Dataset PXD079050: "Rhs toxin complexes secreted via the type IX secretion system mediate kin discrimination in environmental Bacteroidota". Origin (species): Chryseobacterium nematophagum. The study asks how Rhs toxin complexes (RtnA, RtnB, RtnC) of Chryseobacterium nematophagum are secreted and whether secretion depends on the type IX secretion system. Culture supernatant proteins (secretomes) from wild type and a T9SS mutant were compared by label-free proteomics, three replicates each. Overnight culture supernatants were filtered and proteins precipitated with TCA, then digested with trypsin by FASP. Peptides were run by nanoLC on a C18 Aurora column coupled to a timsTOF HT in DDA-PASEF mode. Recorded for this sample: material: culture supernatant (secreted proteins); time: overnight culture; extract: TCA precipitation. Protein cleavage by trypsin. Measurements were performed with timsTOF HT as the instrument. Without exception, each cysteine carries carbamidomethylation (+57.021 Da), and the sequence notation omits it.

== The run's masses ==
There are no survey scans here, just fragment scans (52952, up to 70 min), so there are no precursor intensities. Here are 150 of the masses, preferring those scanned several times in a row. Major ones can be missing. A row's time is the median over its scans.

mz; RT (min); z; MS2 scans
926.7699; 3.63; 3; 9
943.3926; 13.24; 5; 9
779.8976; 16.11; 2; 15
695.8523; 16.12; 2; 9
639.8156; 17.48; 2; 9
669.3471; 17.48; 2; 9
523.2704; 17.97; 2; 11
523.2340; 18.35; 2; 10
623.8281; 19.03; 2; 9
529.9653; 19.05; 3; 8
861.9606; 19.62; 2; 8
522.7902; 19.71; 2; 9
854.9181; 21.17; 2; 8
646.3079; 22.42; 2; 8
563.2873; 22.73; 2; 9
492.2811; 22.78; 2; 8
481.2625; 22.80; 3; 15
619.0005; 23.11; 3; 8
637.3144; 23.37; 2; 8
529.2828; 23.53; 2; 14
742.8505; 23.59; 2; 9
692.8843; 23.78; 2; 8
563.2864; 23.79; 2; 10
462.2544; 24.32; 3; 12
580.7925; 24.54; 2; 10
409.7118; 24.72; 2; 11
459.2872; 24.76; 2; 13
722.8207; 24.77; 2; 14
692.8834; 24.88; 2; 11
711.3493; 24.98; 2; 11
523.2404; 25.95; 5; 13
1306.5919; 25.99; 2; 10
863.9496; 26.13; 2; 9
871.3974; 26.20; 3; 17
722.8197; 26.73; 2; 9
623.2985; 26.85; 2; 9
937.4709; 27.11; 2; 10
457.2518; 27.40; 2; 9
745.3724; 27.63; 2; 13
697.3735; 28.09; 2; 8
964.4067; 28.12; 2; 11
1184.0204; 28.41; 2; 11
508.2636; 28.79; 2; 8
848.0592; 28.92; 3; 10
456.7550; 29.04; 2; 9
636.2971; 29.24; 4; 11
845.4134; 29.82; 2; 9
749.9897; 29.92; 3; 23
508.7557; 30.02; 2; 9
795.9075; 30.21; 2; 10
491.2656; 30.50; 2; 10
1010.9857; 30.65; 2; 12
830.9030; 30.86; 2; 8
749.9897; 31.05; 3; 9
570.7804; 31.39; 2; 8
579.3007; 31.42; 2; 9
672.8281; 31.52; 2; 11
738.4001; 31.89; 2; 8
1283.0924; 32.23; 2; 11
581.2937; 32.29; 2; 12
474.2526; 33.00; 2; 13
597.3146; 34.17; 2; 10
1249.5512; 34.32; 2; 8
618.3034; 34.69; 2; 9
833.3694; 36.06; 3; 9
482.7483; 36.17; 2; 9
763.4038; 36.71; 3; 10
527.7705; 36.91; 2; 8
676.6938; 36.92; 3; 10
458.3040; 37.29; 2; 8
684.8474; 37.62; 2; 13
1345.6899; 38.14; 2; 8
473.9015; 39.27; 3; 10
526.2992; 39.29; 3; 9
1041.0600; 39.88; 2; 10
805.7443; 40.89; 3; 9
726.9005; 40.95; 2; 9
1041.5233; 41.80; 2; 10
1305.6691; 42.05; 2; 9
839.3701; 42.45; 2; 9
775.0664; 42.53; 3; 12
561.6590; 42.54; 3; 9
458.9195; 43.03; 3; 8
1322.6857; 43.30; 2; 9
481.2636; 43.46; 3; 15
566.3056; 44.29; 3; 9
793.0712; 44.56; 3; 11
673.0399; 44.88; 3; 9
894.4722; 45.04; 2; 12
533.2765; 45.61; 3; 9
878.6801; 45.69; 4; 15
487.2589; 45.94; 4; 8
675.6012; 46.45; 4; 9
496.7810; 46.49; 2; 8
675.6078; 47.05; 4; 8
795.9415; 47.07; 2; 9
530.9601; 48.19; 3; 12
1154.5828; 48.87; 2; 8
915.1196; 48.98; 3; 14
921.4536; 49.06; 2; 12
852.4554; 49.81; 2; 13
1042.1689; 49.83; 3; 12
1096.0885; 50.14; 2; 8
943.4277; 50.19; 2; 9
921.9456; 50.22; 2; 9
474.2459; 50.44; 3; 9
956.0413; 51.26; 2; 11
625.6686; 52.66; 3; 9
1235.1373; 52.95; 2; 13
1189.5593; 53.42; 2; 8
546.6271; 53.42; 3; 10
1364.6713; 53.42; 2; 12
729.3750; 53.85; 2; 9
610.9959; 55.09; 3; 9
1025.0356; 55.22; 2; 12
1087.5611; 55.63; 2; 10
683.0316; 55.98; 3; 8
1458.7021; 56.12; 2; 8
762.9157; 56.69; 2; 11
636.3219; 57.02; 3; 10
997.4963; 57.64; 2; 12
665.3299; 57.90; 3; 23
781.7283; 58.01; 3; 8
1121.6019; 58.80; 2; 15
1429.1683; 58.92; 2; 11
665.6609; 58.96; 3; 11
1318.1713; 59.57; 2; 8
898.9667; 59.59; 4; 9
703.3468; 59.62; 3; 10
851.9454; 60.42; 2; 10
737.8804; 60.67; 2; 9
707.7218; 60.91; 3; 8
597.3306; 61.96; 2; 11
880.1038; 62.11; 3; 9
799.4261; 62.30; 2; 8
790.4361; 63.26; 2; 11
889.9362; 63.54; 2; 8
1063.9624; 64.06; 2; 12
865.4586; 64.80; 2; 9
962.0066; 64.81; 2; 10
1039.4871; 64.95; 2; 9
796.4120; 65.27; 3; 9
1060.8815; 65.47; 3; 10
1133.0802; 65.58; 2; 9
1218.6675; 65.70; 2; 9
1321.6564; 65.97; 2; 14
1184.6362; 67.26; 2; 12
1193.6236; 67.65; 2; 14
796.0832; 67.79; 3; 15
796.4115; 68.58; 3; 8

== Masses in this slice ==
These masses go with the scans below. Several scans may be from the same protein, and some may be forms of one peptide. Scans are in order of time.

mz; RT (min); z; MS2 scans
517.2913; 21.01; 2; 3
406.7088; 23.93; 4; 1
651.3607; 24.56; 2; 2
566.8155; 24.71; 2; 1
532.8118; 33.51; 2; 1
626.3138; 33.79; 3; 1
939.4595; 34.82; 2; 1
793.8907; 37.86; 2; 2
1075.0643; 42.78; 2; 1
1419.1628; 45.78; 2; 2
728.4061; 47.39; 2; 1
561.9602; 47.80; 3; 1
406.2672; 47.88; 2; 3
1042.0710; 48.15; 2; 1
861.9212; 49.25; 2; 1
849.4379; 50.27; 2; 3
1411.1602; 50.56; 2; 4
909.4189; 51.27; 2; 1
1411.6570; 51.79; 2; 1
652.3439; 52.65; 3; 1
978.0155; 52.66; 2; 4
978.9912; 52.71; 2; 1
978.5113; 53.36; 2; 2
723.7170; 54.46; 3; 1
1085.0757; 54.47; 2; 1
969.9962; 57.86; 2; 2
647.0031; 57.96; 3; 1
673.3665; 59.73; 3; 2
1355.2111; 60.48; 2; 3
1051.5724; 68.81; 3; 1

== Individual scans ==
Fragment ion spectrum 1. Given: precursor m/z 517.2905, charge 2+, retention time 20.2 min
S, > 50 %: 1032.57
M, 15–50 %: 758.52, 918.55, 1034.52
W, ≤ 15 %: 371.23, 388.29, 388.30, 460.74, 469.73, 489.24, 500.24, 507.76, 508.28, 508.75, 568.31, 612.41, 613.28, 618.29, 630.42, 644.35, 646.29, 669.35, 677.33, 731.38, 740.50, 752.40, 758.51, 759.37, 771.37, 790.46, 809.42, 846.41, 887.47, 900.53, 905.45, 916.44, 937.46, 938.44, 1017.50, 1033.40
Annotation: 388.29 (y3), 630.42 (y5), 758.51 (y6), 918.55 (y7), 646.29 (b5), 759.37 (b6), 887.47 (b7), 612.41 (y5-H2O), 740.50 (y6-H2O), 900.53 (y7-H2O), 731.38 (a6), 508.28 (p-H2O(2+)), 371.23 (KLE internal)
Proposed peptide: DCKLELKK
Probability correct: 99%
Protein: Ribosomal protein L11 methyltransferase (prmA, A0A3M7TII9)

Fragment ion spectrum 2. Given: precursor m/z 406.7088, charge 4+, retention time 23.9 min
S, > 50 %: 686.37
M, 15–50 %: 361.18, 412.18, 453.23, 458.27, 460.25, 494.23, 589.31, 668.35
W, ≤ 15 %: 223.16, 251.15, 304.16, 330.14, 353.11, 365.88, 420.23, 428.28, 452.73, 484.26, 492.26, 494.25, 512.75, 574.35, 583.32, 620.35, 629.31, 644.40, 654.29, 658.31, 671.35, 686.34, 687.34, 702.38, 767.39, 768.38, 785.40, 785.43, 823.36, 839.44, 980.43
Annotation: 304.16 (y2), 361.18 (y3), 460.25 (y4), 702.38 (y6), 839.44 (y7), 420.23 (y7(2+)), 687.34 (y12(2+)), 251.15 (b2), 494.23 (b5), 785.40 (b7), 767.39 (b7-H2O), 768.38 (b7-NH3), 452.73 (b8-H2O(2+))
Proposed peptide: HLGADYKHELVGER
Probability correct: 90%
Protein: Ribosomal protein uS12 methylthiotransferase RimO (rimO, A0A3M7L9S9)

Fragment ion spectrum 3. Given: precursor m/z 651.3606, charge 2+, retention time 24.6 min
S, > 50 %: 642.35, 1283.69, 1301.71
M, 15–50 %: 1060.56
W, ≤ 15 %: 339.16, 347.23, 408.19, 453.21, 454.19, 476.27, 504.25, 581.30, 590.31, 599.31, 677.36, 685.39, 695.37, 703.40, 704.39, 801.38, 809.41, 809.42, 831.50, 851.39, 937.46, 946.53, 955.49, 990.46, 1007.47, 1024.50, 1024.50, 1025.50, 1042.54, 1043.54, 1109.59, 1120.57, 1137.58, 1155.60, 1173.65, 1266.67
Annotation: 347.23 (y3), 476.27 (y4), 590.31 (y5), 703.40 (y6), 831.50 (y7), 946.53 (y8), 1060.56 (y9), 1173.65 (y10), 955.49 (b8), 1155.60 (b10), 685.39 (y6-H2O), 1043.54 (y9-NH3), 339.16 (b3-NH3), 453.21 (b4-H2O), 454.19 (b4-NH3), 581.30 (b5-H2O), 695.37 (b6-NH3), 809.41 (b7-NH3), 1024.50 (b9-H2O), 1137.58 (b10-H2O), 642.35 (p-H2O(2+)), 1301.71 (p)
Proposed peptide: QINDKINESIK
Probability correct: 99%
Protein: Serine protease (D1632_04990, A0A3M7LCP5)

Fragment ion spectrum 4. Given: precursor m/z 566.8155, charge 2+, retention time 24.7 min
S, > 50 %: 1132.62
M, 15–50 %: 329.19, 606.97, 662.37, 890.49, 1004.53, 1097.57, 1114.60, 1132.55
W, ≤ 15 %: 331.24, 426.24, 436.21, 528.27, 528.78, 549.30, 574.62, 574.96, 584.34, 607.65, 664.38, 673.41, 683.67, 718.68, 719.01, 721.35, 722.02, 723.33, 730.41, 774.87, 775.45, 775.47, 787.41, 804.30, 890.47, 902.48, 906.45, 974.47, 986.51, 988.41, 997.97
Annotation: 436.21 (y4), 662.37 (y6), 890.49 (y8), 1004.53 (y9), 584.34 (b5), 986.51 (b9), 1132.62 (p)
Proposed peptide: KNDILLSSDK
Probability correct: 99%
Protein: Serine protease (D1632_04990, A0A3M7LCP5)

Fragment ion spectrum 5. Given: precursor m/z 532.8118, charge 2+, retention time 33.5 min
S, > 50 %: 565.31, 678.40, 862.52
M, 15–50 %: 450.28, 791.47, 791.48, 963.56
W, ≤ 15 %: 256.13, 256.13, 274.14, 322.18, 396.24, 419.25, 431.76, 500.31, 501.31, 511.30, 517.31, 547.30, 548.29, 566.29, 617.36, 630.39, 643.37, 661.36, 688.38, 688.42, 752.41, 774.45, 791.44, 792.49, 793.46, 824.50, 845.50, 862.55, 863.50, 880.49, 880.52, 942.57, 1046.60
Annotation: 322.18 (y2), 450.28 (y3), 565.31 (y4), 678.40 (y5), 791.48 (y6), 396.24 (y6(2+)), 862.52 (y7), 431.76 (y7(2+)), 963.56 (y8), 274.14 (b3), 500.31 (b5), 547.30 (y4-H2O), 548.29 (y4-NH3), 661.36 (y5-NH3), 774.45 (y6-NH3), 845.50 (y7-NH3), 256.13 (b3-H2O)
Proposed peptide: TTALLDKFR
Probability correct: 99%
Protein: Ribosomal protein uS12 methylthiotransferase RimO (rimO, A0A3M7L9S9)

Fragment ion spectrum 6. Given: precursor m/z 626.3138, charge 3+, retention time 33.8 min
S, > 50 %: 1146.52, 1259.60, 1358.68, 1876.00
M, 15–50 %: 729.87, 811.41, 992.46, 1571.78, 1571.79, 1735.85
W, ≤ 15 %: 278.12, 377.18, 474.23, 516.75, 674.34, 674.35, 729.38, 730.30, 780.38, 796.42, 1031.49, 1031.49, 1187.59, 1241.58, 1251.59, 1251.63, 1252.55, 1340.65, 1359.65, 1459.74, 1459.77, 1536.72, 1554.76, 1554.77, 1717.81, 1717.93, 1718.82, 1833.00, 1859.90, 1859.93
Annotation: 674.34 (y6), 811.41 (y7), 1031.49 (y9), 1146.52 (y10), 1259.60 (y11), 1358.68 (y12), 729.38 (y13(2+)), 1571.78 (y14), 1241.58 (y11-H2O), 1340.65 (y12-H2O), 1554.76 (y14-NH3), 1717.81 (y15-NH3), 278.12 (YN internal), 377.18 (YNV internal), 1718.82 (y15-NH3 iso1)
Proposed peptide: AAYNVVLDGYHEQNGVK
Probability correct: 99%
Protein: Serine protease (D1632_04990, A0A3M7LCP5)

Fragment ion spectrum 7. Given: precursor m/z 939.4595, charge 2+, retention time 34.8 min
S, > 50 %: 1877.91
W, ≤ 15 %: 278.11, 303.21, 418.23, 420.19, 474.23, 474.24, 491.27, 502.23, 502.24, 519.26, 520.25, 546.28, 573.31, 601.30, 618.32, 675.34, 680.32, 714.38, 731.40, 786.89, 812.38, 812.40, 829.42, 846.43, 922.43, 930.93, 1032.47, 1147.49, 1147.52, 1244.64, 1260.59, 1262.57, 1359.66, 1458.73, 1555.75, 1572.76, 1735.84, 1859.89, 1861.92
Against scan 6, the neutral mass is about 0.98 Da heavier. Shifted by that mass: that scan's y6 to 675.34, y7 to 812.38, y9 to 1032.47, y10 to 1147.49, y11 to 1260.59.
Annotation: 303.21 (y3), 418.23 (y4), 546.28 (y5), 675.34 (y6), 812.38 (y7), 1032.47 (y9), 1147.49 (y10), 1260.59 (y11), 1359.66 (y12), 680.32 (y12(2+)), 1458.73 (y13), 1572.76 (y14), 786.89 (y14(2+)), 1735.84 (y15), 420.19 (b4), 519.26 (b5), 618.32 (b6), 731.40 (b7), 846.43 (b8), 1555.75 (y14-NH3), 502.23 (b5-NH3), 601.30 (b6-NH3), 714.38 (b7-NH3), 829.42 (b8-NH3), 930.93 (p-NH3(2+)), 1877.91 (p)
Proposed peptide: AAYNVVLDGYHEQN[Deamidated]GVK
Probability correct: 95%
Protein: Serine protease (D1632_04990, A0A3M7LCP5)

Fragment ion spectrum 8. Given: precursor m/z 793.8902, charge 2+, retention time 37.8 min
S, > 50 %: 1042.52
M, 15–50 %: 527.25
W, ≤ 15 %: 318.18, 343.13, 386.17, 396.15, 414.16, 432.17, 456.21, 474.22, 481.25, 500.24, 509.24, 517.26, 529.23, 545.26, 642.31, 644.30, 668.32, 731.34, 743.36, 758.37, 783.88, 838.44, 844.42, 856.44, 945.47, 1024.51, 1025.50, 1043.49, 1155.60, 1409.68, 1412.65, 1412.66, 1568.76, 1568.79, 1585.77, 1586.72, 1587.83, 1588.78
Annotation: 318.18 (y3), 644.30 (y5), 731.34 (y6), 844.42 (y7), 945.47 (y8), 1042.52 (y9), 1155.60 (y10), 758.37 (y14(2+)), 432.17 (b5), 545.26 (b6), 642.31 (b7), 743.36 (b8), 856.44 (b9), 1024.51 (y9-H2O), 1025.50 (y9-NH3), 414.16 (b5-H2O), 527.25 (b6-H2O), 838.44 (b9-H2O), 517.26 (a6)
Proposed peptide: ASGSEIPTLSYYNGK
Probability correct: 99%
Protein: Serine protease (D1632_04990, A0A3M7LCP5)

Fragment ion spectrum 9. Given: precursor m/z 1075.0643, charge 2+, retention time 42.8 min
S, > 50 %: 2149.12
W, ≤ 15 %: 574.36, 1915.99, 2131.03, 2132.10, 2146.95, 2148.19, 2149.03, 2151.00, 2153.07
Annotation: 574.36 (y5), 1915.99 (b17), 2149.12 (p)
Proposed peptide: KFNEEASNLENTVVINISK
Probability correct: 60%
Protein: Thiol peroxidase (tpx, A0A3M7LAJ6), if the peptide is right

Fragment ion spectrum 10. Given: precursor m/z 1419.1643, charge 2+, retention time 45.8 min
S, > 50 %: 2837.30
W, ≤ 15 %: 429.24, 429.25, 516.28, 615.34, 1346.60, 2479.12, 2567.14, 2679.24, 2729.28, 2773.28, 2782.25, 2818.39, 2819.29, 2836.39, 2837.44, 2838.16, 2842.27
Annotation: 429.25 (y4), 516.28 (y5), 2479.12 (y23), 2679.24 (y25), 2837.30 (p)
Proposed peptide: SALSSGCGYDIM[Oxidation]ALNSVDYTTVSPNAK
Probability correct: 30%
Next best: SAISSGCGYDIM[Oxidation]ALNSVDYTTVSPNAK 30%
The sequence fits with Ile and with Leu.
Protein: Serine protease (D1632_04990, A0A3M7LCP5), if the peptide is right

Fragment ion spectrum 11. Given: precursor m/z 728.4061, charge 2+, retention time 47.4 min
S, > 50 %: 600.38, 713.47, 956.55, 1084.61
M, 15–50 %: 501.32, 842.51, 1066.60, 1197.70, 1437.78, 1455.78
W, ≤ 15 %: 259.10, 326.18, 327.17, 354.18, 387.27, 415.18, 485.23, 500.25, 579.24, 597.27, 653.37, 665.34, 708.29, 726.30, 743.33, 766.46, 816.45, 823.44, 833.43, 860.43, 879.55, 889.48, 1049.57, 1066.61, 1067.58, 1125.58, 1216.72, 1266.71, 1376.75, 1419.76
Annotation: 387.27 (y3), 501.32 (y4), 600.38 (y5), 713.47 (y6), 842.51 (y7), 956.55 (y8), 1084.61 (y9), 1197.70 (y10), 259.10 (b3), 500.25 (b5), 743.33 (b7), 1066.60 (y9-H2O), 1266.71 (y11-H2O), 354.18 (b4-H2O), 597.27 (b6-NH3), 726.30 (b7-NH3)
Proposed peptide: GNSIQNEIVNVIR
Probability correct: 99%
Protein: Serine protease (D1632_04990, A0A3M7LCP5)

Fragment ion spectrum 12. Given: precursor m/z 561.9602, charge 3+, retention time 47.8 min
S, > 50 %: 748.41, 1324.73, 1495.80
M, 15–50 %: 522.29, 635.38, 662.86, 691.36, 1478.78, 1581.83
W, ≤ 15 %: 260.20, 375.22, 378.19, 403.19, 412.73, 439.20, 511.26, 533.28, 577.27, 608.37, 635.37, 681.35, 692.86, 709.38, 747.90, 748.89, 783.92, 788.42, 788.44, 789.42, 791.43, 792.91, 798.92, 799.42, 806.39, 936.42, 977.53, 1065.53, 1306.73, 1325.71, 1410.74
Annotation: 260.20 (y2), 375.22 (y3), 522.29 (y4), 635.38 (y5), 977.53 (y8), 1324.73 (y11), 662.86 (y11(2+)), 1495.80 (y13), 748.41 (y13(2+)), 798.92 (y14(2+)), 936.42 (b9), 1306.73 (y11-H2O), 1478.78 (y13-NH3), 799.42 (y14(2+) iso1)
Proposed peptide: STGNPHIDNLIFDLK
Probability correct: 99%
Protein: Uncharacterized protein (D1632_14100, A0A3M7L7J8)

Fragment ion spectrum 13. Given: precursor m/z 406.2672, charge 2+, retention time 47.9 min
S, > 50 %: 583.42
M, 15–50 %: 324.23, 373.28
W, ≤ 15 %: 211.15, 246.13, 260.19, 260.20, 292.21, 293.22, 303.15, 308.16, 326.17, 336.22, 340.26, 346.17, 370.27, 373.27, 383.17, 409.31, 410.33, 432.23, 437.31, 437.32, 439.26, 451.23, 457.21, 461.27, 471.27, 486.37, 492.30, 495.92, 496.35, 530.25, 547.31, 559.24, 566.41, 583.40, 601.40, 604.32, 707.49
Annotation: 260.20 (y2), 373.28 (y3), 486.37 (y4), 583.42 (y5), 292.21 (y5(2+)), 326.17 (b3), 439.26 (b4), 308.16 (b3-H2O), 211.15 (LP internal), 324.23 (LPI internal), 340.26 (ILL internal), 437.31 (LPIL internal)
Proposed peptide: DLPILLK
Probability correct: 90%
Protein: Ribosomal protein uS12 methylthiotransferase RimO (rimO, A0A3M7L9S9)

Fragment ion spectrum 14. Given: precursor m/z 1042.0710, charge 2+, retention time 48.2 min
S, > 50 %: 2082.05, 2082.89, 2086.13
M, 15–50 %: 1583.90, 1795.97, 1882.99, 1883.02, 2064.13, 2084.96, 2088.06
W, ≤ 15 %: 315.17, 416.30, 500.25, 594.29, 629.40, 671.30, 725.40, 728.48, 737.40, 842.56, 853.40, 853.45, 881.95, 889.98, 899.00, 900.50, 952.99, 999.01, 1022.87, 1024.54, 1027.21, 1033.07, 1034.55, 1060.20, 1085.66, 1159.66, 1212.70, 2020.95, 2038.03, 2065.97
Annotation: 416.30 (y3), 629.40 (y5), 728.48 (y6), 1212.70 (y10), 1583.90 (y14), 1795.97 (y16), 1882.99 (y17), 671.30 (b7), 889.98 (y16-NH3(2+)), 853.40 (b9-H2O), 1033.07 (p-H2O(2+)), 315.17 (NSI internal)
Proposed peptide: SLSPDGNSIQNEIVNVIRK
Probability correct: 90%
Protein: Serine protease (D1632_04990, A0A3M7LCP5)

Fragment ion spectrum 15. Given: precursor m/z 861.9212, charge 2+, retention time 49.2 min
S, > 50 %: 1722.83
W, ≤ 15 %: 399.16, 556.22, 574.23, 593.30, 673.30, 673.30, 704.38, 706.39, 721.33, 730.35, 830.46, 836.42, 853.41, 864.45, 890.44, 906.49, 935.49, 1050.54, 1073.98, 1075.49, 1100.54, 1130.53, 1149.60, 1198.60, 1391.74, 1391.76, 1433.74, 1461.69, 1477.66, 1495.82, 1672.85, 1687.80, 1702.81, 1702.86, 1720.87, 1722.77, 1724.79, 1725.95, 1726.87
Annotation: 593.30 (y5), 706.39 (y6), 864.45 (y8), 1050.54 (y9), 1149.60 (y10), 1433.74 (y12), 574.23 (b5), 673.30 (b6), 1130.53 (b10), 556.22 (b5-H2O), 853.41 (p-NH3(2+)), 1722.83 (p)
Proposed peptide: SSDHFVWSAIFQGNK
Probability correct: 90%
Protein: Serine protease (D1632_04990, A0A3M7LCP5)

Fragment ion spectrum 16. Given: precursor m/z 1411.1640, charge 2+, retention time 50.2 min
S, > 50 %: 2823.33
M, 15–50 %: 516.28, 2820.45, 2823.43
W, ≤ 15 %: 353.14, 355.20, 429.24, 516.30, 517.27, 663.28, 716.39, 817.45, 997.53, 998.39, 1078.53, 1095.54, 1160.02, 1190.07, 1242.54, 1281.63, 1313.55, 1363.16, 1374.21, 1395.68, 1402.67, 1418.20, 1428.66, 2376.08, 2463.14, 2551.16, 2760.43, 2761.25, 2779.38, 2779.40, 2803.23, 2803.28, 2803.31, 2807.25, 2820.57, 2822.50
Annotation: 429.24 (y4), 516.28 (y5), 716.39 (y7), 817.45 (y8), 1095.54 (y10), 1281.63 (y12), 1395.68 (y13), 1160.02 (y21(2+)), 2376.08 (y22), 2463.14 (y23), 663.28 (b7), 998.39 (b10), 1313.55 (b13)
Proposed peptide: SALSSGCGYDIMALNSVDYTTVSPNAK
Probability correct: 50%
Next best: SAISSGCGYDIMALNSVDYTTVSPNAK 50%
The sequence fits with Ile and with Leu.
Protein: Serine protease (D1632_04990, A0A3M7LCP5)

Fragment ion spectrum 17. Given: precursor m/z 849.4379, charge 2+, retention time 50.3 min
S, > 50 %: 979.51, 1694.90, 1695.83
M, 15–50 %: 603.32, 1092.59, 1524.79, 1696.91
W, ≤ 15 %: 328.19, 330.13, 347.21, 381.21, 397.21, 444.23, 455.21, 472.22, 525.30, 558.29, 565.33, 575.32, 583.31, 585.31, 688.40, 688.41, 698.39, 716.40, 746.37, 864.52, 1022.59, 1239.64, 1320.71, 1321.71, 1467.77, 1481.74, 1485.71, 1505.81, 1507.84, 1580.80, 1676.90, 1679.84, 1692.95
Annotation: 381.21 (y3), 565.33 (y5), 864.52 (y8), 1022.59 (y10), 1239.64 (y12), 1485.71 (y14), 328.19 (b3)
Proposed peptide: VLDMGCGTSVLAIYAK
Probability correct: 90%
Protein: Ribosomal protein L11 methyltransferase (prmA, A0A3M7TII9)
Probably mixed in: GIGFDLLPDEIKYSK, charge 2, m/z 847.95; its peaks: 397.21 (y3), 525.30 (y4), 716.40 (b7), 979.51 (y8), 1092.59 (y9), 1320.71 (y11), 1467.77 (y12), 1524.79 (y13)

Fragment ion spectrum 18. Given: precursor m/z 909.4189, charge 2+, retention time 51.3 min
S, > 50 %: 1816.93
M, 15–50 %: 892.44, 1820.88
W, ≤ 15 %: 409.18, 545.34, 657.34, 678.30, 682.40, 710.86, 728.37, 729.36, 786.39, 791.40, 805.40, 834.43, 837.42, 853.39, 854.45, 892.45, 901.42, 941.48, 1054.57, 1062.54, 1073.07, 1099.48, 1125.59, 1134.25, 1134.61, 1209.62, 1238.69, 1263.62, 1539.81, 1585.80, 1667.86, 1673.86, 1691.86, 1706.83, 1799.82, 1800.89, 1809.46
Annotation: 678.30 (y6), 791.40 (y7), 892.44 (y8), 1062.54 (y10), 1209.62 (y11)
Proposed peptide: SSFGDDFGLTITDSPMK
Probability correct: 90%
Protein: Thiol peroxidase (tpx, A0A3M7LAJ6)

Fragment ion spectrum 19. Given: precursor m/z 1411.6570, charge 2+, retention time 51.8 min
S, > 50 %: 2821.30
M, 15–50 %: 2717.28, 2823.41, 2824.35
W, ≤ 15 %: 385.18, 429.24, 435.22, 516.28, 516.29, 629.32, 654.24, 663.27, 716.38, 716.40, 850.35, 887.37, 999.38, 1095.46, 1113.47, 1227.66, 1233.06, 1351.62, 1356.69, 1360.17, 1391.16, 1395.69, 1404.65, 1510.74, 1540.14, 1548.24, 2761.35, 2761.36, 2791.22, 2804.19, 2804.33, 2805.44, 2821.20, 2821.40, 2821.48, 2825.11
Annotation: 429.24 (y4), 516.28 (y5), 716.40 (y7), 1395.69 (y13), 663.27 (b7), 2717.28 (y26-NH3), 2821.30 (p)
Proposed peptide: SALSSGCGYDIMALNSVDYTTVSPNAK picked at isotope +1
Probability correct: 40%
Protein: Serine protease (D1632_04990, A0A3M7LCP5), if the peptide is right

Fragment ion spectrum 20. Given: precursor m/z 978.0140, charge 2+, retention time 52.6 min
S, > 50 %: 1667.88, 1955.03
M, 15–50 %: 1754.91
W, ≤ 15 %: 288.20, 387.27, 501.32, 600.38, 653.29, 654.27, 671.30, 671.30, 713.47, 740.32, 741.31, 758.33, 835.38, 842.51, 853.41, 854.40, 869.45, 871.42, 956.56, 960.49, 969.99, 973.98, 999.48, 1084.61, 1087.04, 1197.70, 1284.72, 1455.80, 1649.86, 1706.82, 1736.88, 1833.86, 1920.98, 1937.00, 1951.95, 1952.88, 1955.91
Relative to scan 14, the neutral mass is about 128.11 Da lighter. The peaks in common include that scan's b7. Moved by the same mass: scan 14's y10 to 1084.61 (y9 here), y14 to 1455.80 (y13 here), y16 to 1667.88 (y15 here).
Annotation: 288.20 (y2), 387.27 (y3), 501.32 (y4), 600.38 (y5), 713.47 (y6), 842.51 (y7), 956.56 (y8), 1084.61 (y9), 1197.70 (y10), 1284.72 (y11), 1455.80 (y13), 1667.88 (y15), 1754.91 (y16), 671.30 (b7), 758.33 (b8), 871.42 (b9), 999.48 (b10), 1649.86 (y15-H2O), 1736.88 (y16-H2O), 869.45 (y16-NH3(2+)), 653.29 (b7-H2O), 654.27 (b7-NH3), 740.32 (b8-H2O), 741.31 (b8-NH3), 853.41 (b9-H2O), 1955.03 (p)
Proposed peptide: SLSPDGNSIQNEIVNVIR
Probability correct: 99%
Protein: Serine protease (D1632_04990, A0A3M7LCP5)

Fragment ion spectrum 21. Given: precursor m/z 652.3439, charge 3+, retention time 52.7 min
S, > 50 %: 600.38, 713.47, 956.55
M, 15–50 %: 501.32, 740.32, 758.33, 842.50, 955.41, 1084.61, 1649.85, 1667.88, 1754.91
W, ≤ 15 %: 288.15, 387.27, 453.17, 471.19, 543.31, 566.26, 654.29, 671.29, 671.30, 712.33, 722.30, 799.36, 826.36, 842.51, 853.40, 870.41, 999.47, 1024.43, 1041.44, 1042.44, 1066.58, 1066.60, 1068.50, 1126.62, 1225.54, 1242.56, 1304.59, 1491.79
The same neutral mass as scan 20, in a different charge state and at about the same time. Shared peaks include that scan's y4, y5, y6, y7, y8, y9, y15 and y16.
Annotation: 387.27 (y3), 501.32 (y4), 600.38 (y5), 713.47 (y6), 842.51 (y7), 956.55 (y8), 1084.61 (y9), 1667.88 (y15), 1754.91 (y16), 288.15 (b3), 671.29 (b7), 758.33 (b8), 999.47 (b10), 1242.56 (b12), 1066.60 (y9-H2O), 1649.85 (y15-H2O), 740.32 (b8-H2O), 853.40 (b9-H2O), 1225.54 (b12-NH3), 471.19 (PDGNS internal)
Proposed peptide: SLSPDGNSIQNEIVNVIR
Probability correct: 99%
Protein: Serine protease (D1632_04990, A0A3M7LCP5)

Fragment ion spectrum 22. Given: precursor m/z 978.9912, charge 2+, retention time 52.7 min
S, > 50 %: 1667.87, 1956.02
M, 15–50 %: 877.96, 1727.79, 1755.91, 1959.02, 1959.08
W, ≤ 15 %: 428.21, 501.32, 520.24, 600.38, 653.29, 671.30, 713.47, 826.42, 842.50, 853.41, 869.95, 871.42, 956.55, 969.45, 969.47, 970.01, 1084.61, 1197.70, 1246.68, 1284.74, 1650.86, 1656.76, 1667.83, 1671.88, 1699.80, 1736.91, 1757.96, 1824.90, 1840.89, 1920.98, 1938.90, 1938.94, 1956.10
Annotation: 501.32 (y4), 600.38 (y5), 713.47 (y6), 842.50 (y7), 956.55 (y8), 1755.91 (y16), 671.30 (b7), 871.42 (b9), 1650.86 (y15-H2O), 826.42 (y15-NH3(2+)), 869.95 (y16-NH3(2+)), 653.29 (b7-H2O), 853.41 (b9-H2O), 970.01 (p-NH3(2+)), 1956.02 (p)
Proposed peptide: SLSPDGNSIQ[Deamidated]NEIVNVIR picked at isotope +1
Probability correct: 80%
Next best: SLSPDGNSIQN[Deamidated]EIVNVIR picked at isotope +1 10%
Protein: Serine protease (D1632_04990, A0A3M7LCP5)

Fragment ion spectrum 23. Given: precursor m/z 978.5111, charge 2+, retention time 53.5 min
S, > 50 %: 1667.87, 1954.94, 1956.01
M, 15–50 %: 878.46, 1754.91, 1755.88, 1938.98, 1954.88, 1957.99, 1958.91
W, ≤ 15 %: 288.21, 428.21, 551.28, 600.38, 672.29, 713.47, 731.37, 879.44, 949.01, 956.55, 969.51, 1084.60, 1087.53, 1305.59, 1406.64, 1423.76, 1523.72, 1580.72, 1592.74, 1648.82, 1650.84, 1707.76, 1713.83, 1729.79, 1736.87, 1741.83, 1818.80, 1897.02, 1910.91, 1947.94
Compared with scan 20, this peptide measures about 0.99 Da heavier. Shared peaks include that scan's y2, y5, y6, y8 and y9. Shifted by that mass: that scan's b7 to 672.29, y16 to 1755.88.
Annotation: 288.21 (y2), 600.38 (y5), 713.47 (y6), 956.55 (y8), 1084.60 (y9), 1755.88 (y16), 878.46 (y16(2+)), 672.29 (b7), 1650.84 (y15-H2O), 969.51 (p-H2O(2+)), 1956.01 (p)
Proposed peptide: SLSPDGN[Deamidated]SIQNEIVNVIR
Probability correct: 50%
Next best: SLSPDGNSIQNEIVNVIR picked at isotope +1 5%
Either deamidation, or the instrument picked a heavier isotope.
Protein: Serine protease (D1632_04990, A0A3M7LCP5), if the peptide is right

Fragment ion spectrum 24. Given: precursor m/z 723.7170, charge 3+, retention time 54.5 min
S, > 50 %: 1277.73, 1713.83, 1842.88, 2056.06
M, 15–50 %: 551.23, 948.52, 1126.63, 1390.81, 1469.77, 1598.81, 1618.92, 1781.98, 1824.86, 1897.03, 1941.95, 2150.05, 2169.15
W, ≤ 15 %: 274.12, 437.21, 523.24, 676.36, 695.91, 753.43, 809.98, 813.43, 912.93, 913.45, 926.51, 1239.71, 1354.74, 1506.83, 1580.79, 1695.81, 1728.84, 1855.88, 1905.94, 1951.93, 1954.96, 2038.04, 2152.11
Annotation: 1277.73 (y11), 1390.81 (y12), 695.91 (y12(2+)), 753.43 (y13(2+)), 1618.92 (y14), 809.98 (y14(2+)), 1781.98 (y15), 948.52 (y16(2+)), 2056.06 (y17), 274.12 (b2), 551.23 (b4), 2038.04 (y17-H2O), 523.24 (a4), 2169.15 (p)
Proposed peptide: ICNYIDIPLQHINSDLLK
Probability correct: 90%
Protein: Ribosomal protein uS12 methylthiotransferase RimO (rimO, A0A3M7L9S9)

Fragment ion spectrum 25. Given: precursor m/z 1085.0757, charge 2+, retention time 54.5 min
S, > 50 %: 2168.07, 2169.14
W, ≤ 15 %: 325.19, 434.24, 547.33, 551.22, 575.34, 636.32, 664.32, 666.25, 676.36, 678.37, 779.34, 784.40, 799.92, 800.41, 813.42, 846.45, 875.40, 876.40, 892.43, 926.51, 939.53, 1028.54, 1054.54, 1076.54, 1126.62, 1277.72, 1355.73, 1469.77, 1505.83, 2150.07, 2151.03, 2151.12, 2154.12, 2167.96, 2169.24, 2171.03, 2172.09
Annotation: 575.34 (y5), 939.53 (y8), 1277.72 (y11), 1505.83 (y13), 1028.54 (y17(2+)), 551.22 (b4), 664.32 (b5), 779.34 (b6), 892.43 (b7), 875.40 (b7-NH3), 636.32 (a5), 1076.54 (p-NH3(2+)), 2169.14 (p), 876.40 (b7-NH3 iso1)
Proposed peptide: ICNYIDIPLQHINSDLLK
Probability correct: 90%
Protein: Ribosomal protein uS12 methylthiotransferase RimO (rimO, A0A3M7L9S9)

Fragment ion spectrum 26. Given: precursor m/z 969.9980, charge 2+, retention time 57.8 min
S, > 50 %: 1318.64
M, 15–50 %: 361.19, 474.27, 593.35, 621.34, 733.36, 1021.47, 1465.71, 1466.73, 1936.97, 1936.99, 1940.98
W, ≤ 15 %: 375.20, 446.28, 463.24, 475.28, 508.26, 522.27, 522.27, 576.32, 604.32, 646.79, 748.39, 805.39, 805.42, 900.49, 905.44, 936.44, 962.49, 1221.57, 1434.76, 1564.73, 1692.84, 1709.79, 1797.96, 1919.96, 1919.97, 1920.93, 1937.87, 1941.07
Annotation: 805.39 (y8), 1021.47 (y10), 1221.57 (y12), 1318.64 (y13), 1465.71 (y14), 733.36 (y14(2+)), 1692.84 (y16), 361.19 (b3), 474.27 (b4), 621.34 (b5), 805.42 (b7), 604.32 (b5-NH3), 900.49 (b8-H2O), 446.28 (a4), 593.35 (a5), 375.20 (FNI internal), 522.27 (FNIF internal)
Proposed peptide: VFNIFPSIDTGICAASAR
Probability correct: 99%
Protein: Thiol peroxidase (tpx, A0A3M7LAJ6)

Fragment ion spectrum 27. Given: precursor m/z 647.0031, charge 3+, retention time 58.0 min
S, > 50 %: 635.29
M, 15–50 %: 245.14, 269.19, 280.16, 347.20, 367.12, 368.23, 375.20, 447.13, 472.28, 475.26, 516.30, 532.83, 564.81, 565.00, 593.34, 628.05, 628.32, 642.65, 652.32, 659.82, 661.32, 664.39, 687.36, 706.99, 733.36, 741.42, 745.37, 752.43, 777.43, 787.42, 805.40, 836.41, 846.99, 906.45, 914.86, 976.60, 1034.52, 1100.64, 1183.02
Annotation: 475.26 (y5), 635.29 (y6), 805.40 (y8), 906.45 (y9), 659.82 (y13(2+)), 733.36 (y14(2+)), 787.42 (b7-H2O), 375.20 (FNI internal)
Proposed peptide: VFNIFPSIDTGICAASAR
Probability correct: 90%
Protein: Thiol peroxidase (tpx, A0A3M7LAJ6)

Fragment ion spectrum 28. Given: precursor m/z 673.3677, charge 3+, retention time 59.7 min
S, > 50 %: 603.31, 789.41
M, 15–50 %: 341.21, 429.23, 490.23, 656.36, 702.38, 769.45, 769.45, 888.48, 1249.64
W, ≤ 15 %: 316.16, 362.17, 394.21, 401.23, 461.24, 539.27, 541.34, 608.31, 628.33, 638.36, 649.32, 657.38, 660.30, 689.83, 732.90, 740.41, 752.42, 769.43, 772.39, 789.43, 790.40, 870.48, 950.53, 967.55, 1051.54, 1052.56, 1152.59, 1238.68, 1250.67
Annotation: 490.23 (y5), 603.31 (y6), 702.38 (y7), 789.41 (y8), 888.48 (y9), 1051.54 (y10), 1152.59 (y11), 1249.64 (y12), 341.21 (b3), 541.34 (b5), 656.36 (b6), 769.45 (b7), 967.55 (b9), 772.39 (y8-NH3), 870.48 (y9-H2O), 638.36 (b6-H2O), 752.42 (b7-NH3), 950.53 (b9-NH3), 362.17 (PTY internal), 461.24 (PTYV internal)
Proposed peptide: NILISDIPTYVSVLNDGGK
Probability correct: 99%
Protein: Ribosomal protein L11 methyltransferase (prmA, A0A3M7TII9)

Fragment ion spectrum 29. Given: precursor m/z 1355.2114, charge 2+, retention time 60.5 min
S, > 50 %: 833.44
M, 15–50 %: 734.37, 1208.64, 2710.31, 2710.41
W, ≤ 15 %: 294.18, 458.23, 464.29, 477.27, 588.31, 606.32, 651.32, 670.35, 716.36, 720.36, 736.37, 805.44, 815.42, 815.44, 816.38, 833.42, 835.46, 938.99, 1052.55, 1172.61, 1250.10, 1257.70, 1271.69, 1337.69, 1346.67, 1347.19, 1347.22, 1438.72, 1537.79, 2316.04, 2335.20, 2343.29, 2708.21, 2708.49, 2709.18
Annotation: 294.18 (y2), 464.29 (y4), 1208.64 (y11), 1337.69 (y12), 1438.72 (y13), 1537.79 (y14), 938.99 (y17(2+)), 1052.55 (y19(2+)), 477.27 (b4), 606.32 (b5), 734.37 (b6), 833.44 (b7), 1172.61 (b10), 1271.69 (b11), 588.31 (b5-H2O), 716.36 (b6-H2O), 815.44 (b7-H2O), 805.44 (a7), 1346.67 (p-NH3(2+)), 458.23 (TEQV internal)
Proposed peptide: VIYTEQVPEIVTEPNYDAALAVFK
Probability correct: 90%
Protein: Thiol peroxidase (tpx, A0A3M7LAJ6)

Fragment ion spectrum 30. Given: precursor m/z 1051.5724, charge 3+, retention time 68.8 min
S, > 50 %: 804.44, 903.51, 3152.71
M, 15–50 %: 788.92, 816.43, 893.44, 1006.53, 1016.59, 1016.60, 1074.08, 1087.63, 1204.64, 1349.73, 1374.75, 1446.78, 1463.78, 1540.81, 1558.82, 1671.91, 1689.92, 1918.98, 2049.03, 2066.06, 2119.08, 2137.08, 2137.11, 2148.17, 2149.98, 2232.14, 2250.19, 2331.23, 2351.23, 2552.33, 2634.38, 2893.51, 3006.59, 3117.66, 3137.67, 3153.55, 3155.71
Annotation: 804.44 (y7), 903.51 (y8), 1016.60 (y9), 1087.63 (y10), 1349.73 (y12), 1463.78 (y13), 1074.08 (y20(2+)), 893.44 (b9), 1006.53 (b10), 1204.64 (b12), 1374.75 (b14), 788.92 (b16(2+)), 1689.92 (b17), 1918.98 (b19), 2066.06 (b20), 2137.08 (b21), 2250.19 (b22), 2893.51 (b28), 3006.59 (b29), 1558.82 (b16-H2O), 1671.91 (b17-H2O), 2049.03 (b20-NH3), 2119.08 (b21-H2O), 2232.14 (b22-H2O), 2331.23 (b23-H2O), 2634.38 (b26-H2O)
Proposed peptide: GNEIHTIGALPTIGTTINDFALVDSTLQIK
Probability correct: 90%
Protein: Thiol peroxidase (tpx, A0A3M7LAJ6)

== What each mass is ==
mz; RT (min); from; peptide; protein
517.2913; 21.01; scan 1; DCKLELKK; prmA
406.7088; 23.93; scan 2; HLGADYKHELVGER; rimO
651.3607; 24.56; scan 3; QINDKINESIK; Serine protease (A0A3M7LCP5)
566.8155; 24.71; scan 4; KNDILLSSDK; Serine protease (A0A3M7LCP5)
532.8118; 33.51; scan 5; TTALLDKFR; rimO
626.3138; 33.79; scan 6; AAYNVVLDGYHEQNGVK; Serine protease (A0A3M7LCP5)
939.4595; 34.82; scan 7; AAYNVVLDGYHEQN[Deamidated]GVK; Serine protease (A0A3M7LCP5)
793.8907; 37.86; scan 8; ASGSEIPTLSYYNGK; Serine protease (A0A3M7LCP5)
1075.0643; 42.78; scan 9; KFNEEASNLENTVVINISK (uncertain); tpx, if the peptide is right
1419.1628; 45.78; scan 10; SALSSGCGYDIM[Oxidation]ALNSVDYTTVSPNAK (only a guess); Serine protease (A0A3M7LCP5), if the peptide is right
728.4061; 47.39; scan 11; GNSIQNEIVNVIR; Serine protease (A0A3M7LCP5)
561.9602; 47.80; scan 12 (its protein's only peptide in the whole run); STGNPHIDNLIFDLK; Uncharacterized protein (A0A3M7L7J8) (rests on one peptide)
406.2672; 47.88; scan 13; DLPILLK; rimO
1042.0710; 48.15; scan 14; SLSPDGNSIQNEIVNVIRK; Serine protease (A0A3M7LCP5)
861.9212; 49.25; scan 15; SSDHFVWSAIFQGNK; Serine protease (A0A3M7LCP5)
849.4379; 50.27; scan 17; VLDMGCGTSVLAIYAK; prmA
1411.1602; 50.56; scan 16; SALSSGCGYDIMALNSVDYTTVSPNAK (I or L uncertain); Serine protease (A0A3M7LCP5)
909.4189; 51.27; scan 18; SSFGDDFGLTITDSPMK; tpx
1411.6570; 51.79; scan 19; SALSSGCGYDIMALNSVDYTTVSPNAK picked at isotope +1 (only a guess); Serine protease (A0A3M7LCP5), if the peptide is right
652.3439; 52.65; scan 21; SLSPDGNSIQNEIVNVIR; Serine protease (A0A3M7LCP5)
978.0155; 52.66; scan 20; SLSPDGNSIQNEIVNVIR; Serine protease (A0A3M7LCP5)
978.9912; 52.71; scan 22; SLSPDGNSIQ[Deamidated]NEIVNVIR picked at isotope +1 (uncertain); Serine protease (A0A3M7LCP5)
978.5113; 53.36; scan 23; SLSPDGN[Deamidated]SIQNEIVNVIR (uncertain); Serine protease (A0A3M7LCP5), if the peptide is right
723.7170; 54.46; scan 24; ICNYIDIPLQHINSDLLK; rimO
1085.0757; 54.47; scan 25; ICNYIDIPLQHINSDLLK; rimO
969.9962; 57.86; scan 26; VFNIFPSIDTGICAASAR; tpx
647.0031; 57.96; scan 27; VFNIFPSIDTGICAASAR; tpx
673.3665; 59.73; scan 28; NILISDIPTYVSVLNDGGK; prmA
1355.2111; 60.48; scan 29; VIYTEQVPEIVTEPNYDAALAVFK; tpx
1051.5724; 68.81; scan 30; GNEIHTIGALPTIGTTINDFALVDSTLQIK; tpx

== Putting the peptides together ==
- Scans 1, 17 and 28: 3 peptides of Ribosomal protein L11 methyltransferase (prmA, A0A3M7TII9). These scans cover residues 145-160, 216-234 and 254-261 of its 275 residues.
- Scans 2, 5, 13, 24 and 25: 4 peptides of Ribosomal protein uS12 methylthiotransferase RimO (rimO, A0A3M7L9S9). These scans cover residues 111-131, 247-264 and 275-283 of its 433 residues.
- Scans 3, 4, 6, 7, 8, 11, 14, 15, 16, 20, 21 and 22: 9 peptides of Serine protease (D1632_04990, A0A3M7LCP5). These scans cover residues 42-52, 62-76, 89-107, 112-121, 169-195, 305-321 and 421-435 of its 498 residues. Scans 10, 19 and 23 may belong here too.
- Scans 18, 26, 27, 29 and 30: 4 peptides of Thiol peroxidase (tpx, A0A3M7LAJ6). These scans cover residues 9-38, 49-66, 111-127 and 143-166 of its 166 residues. Scan 9 may belong here too.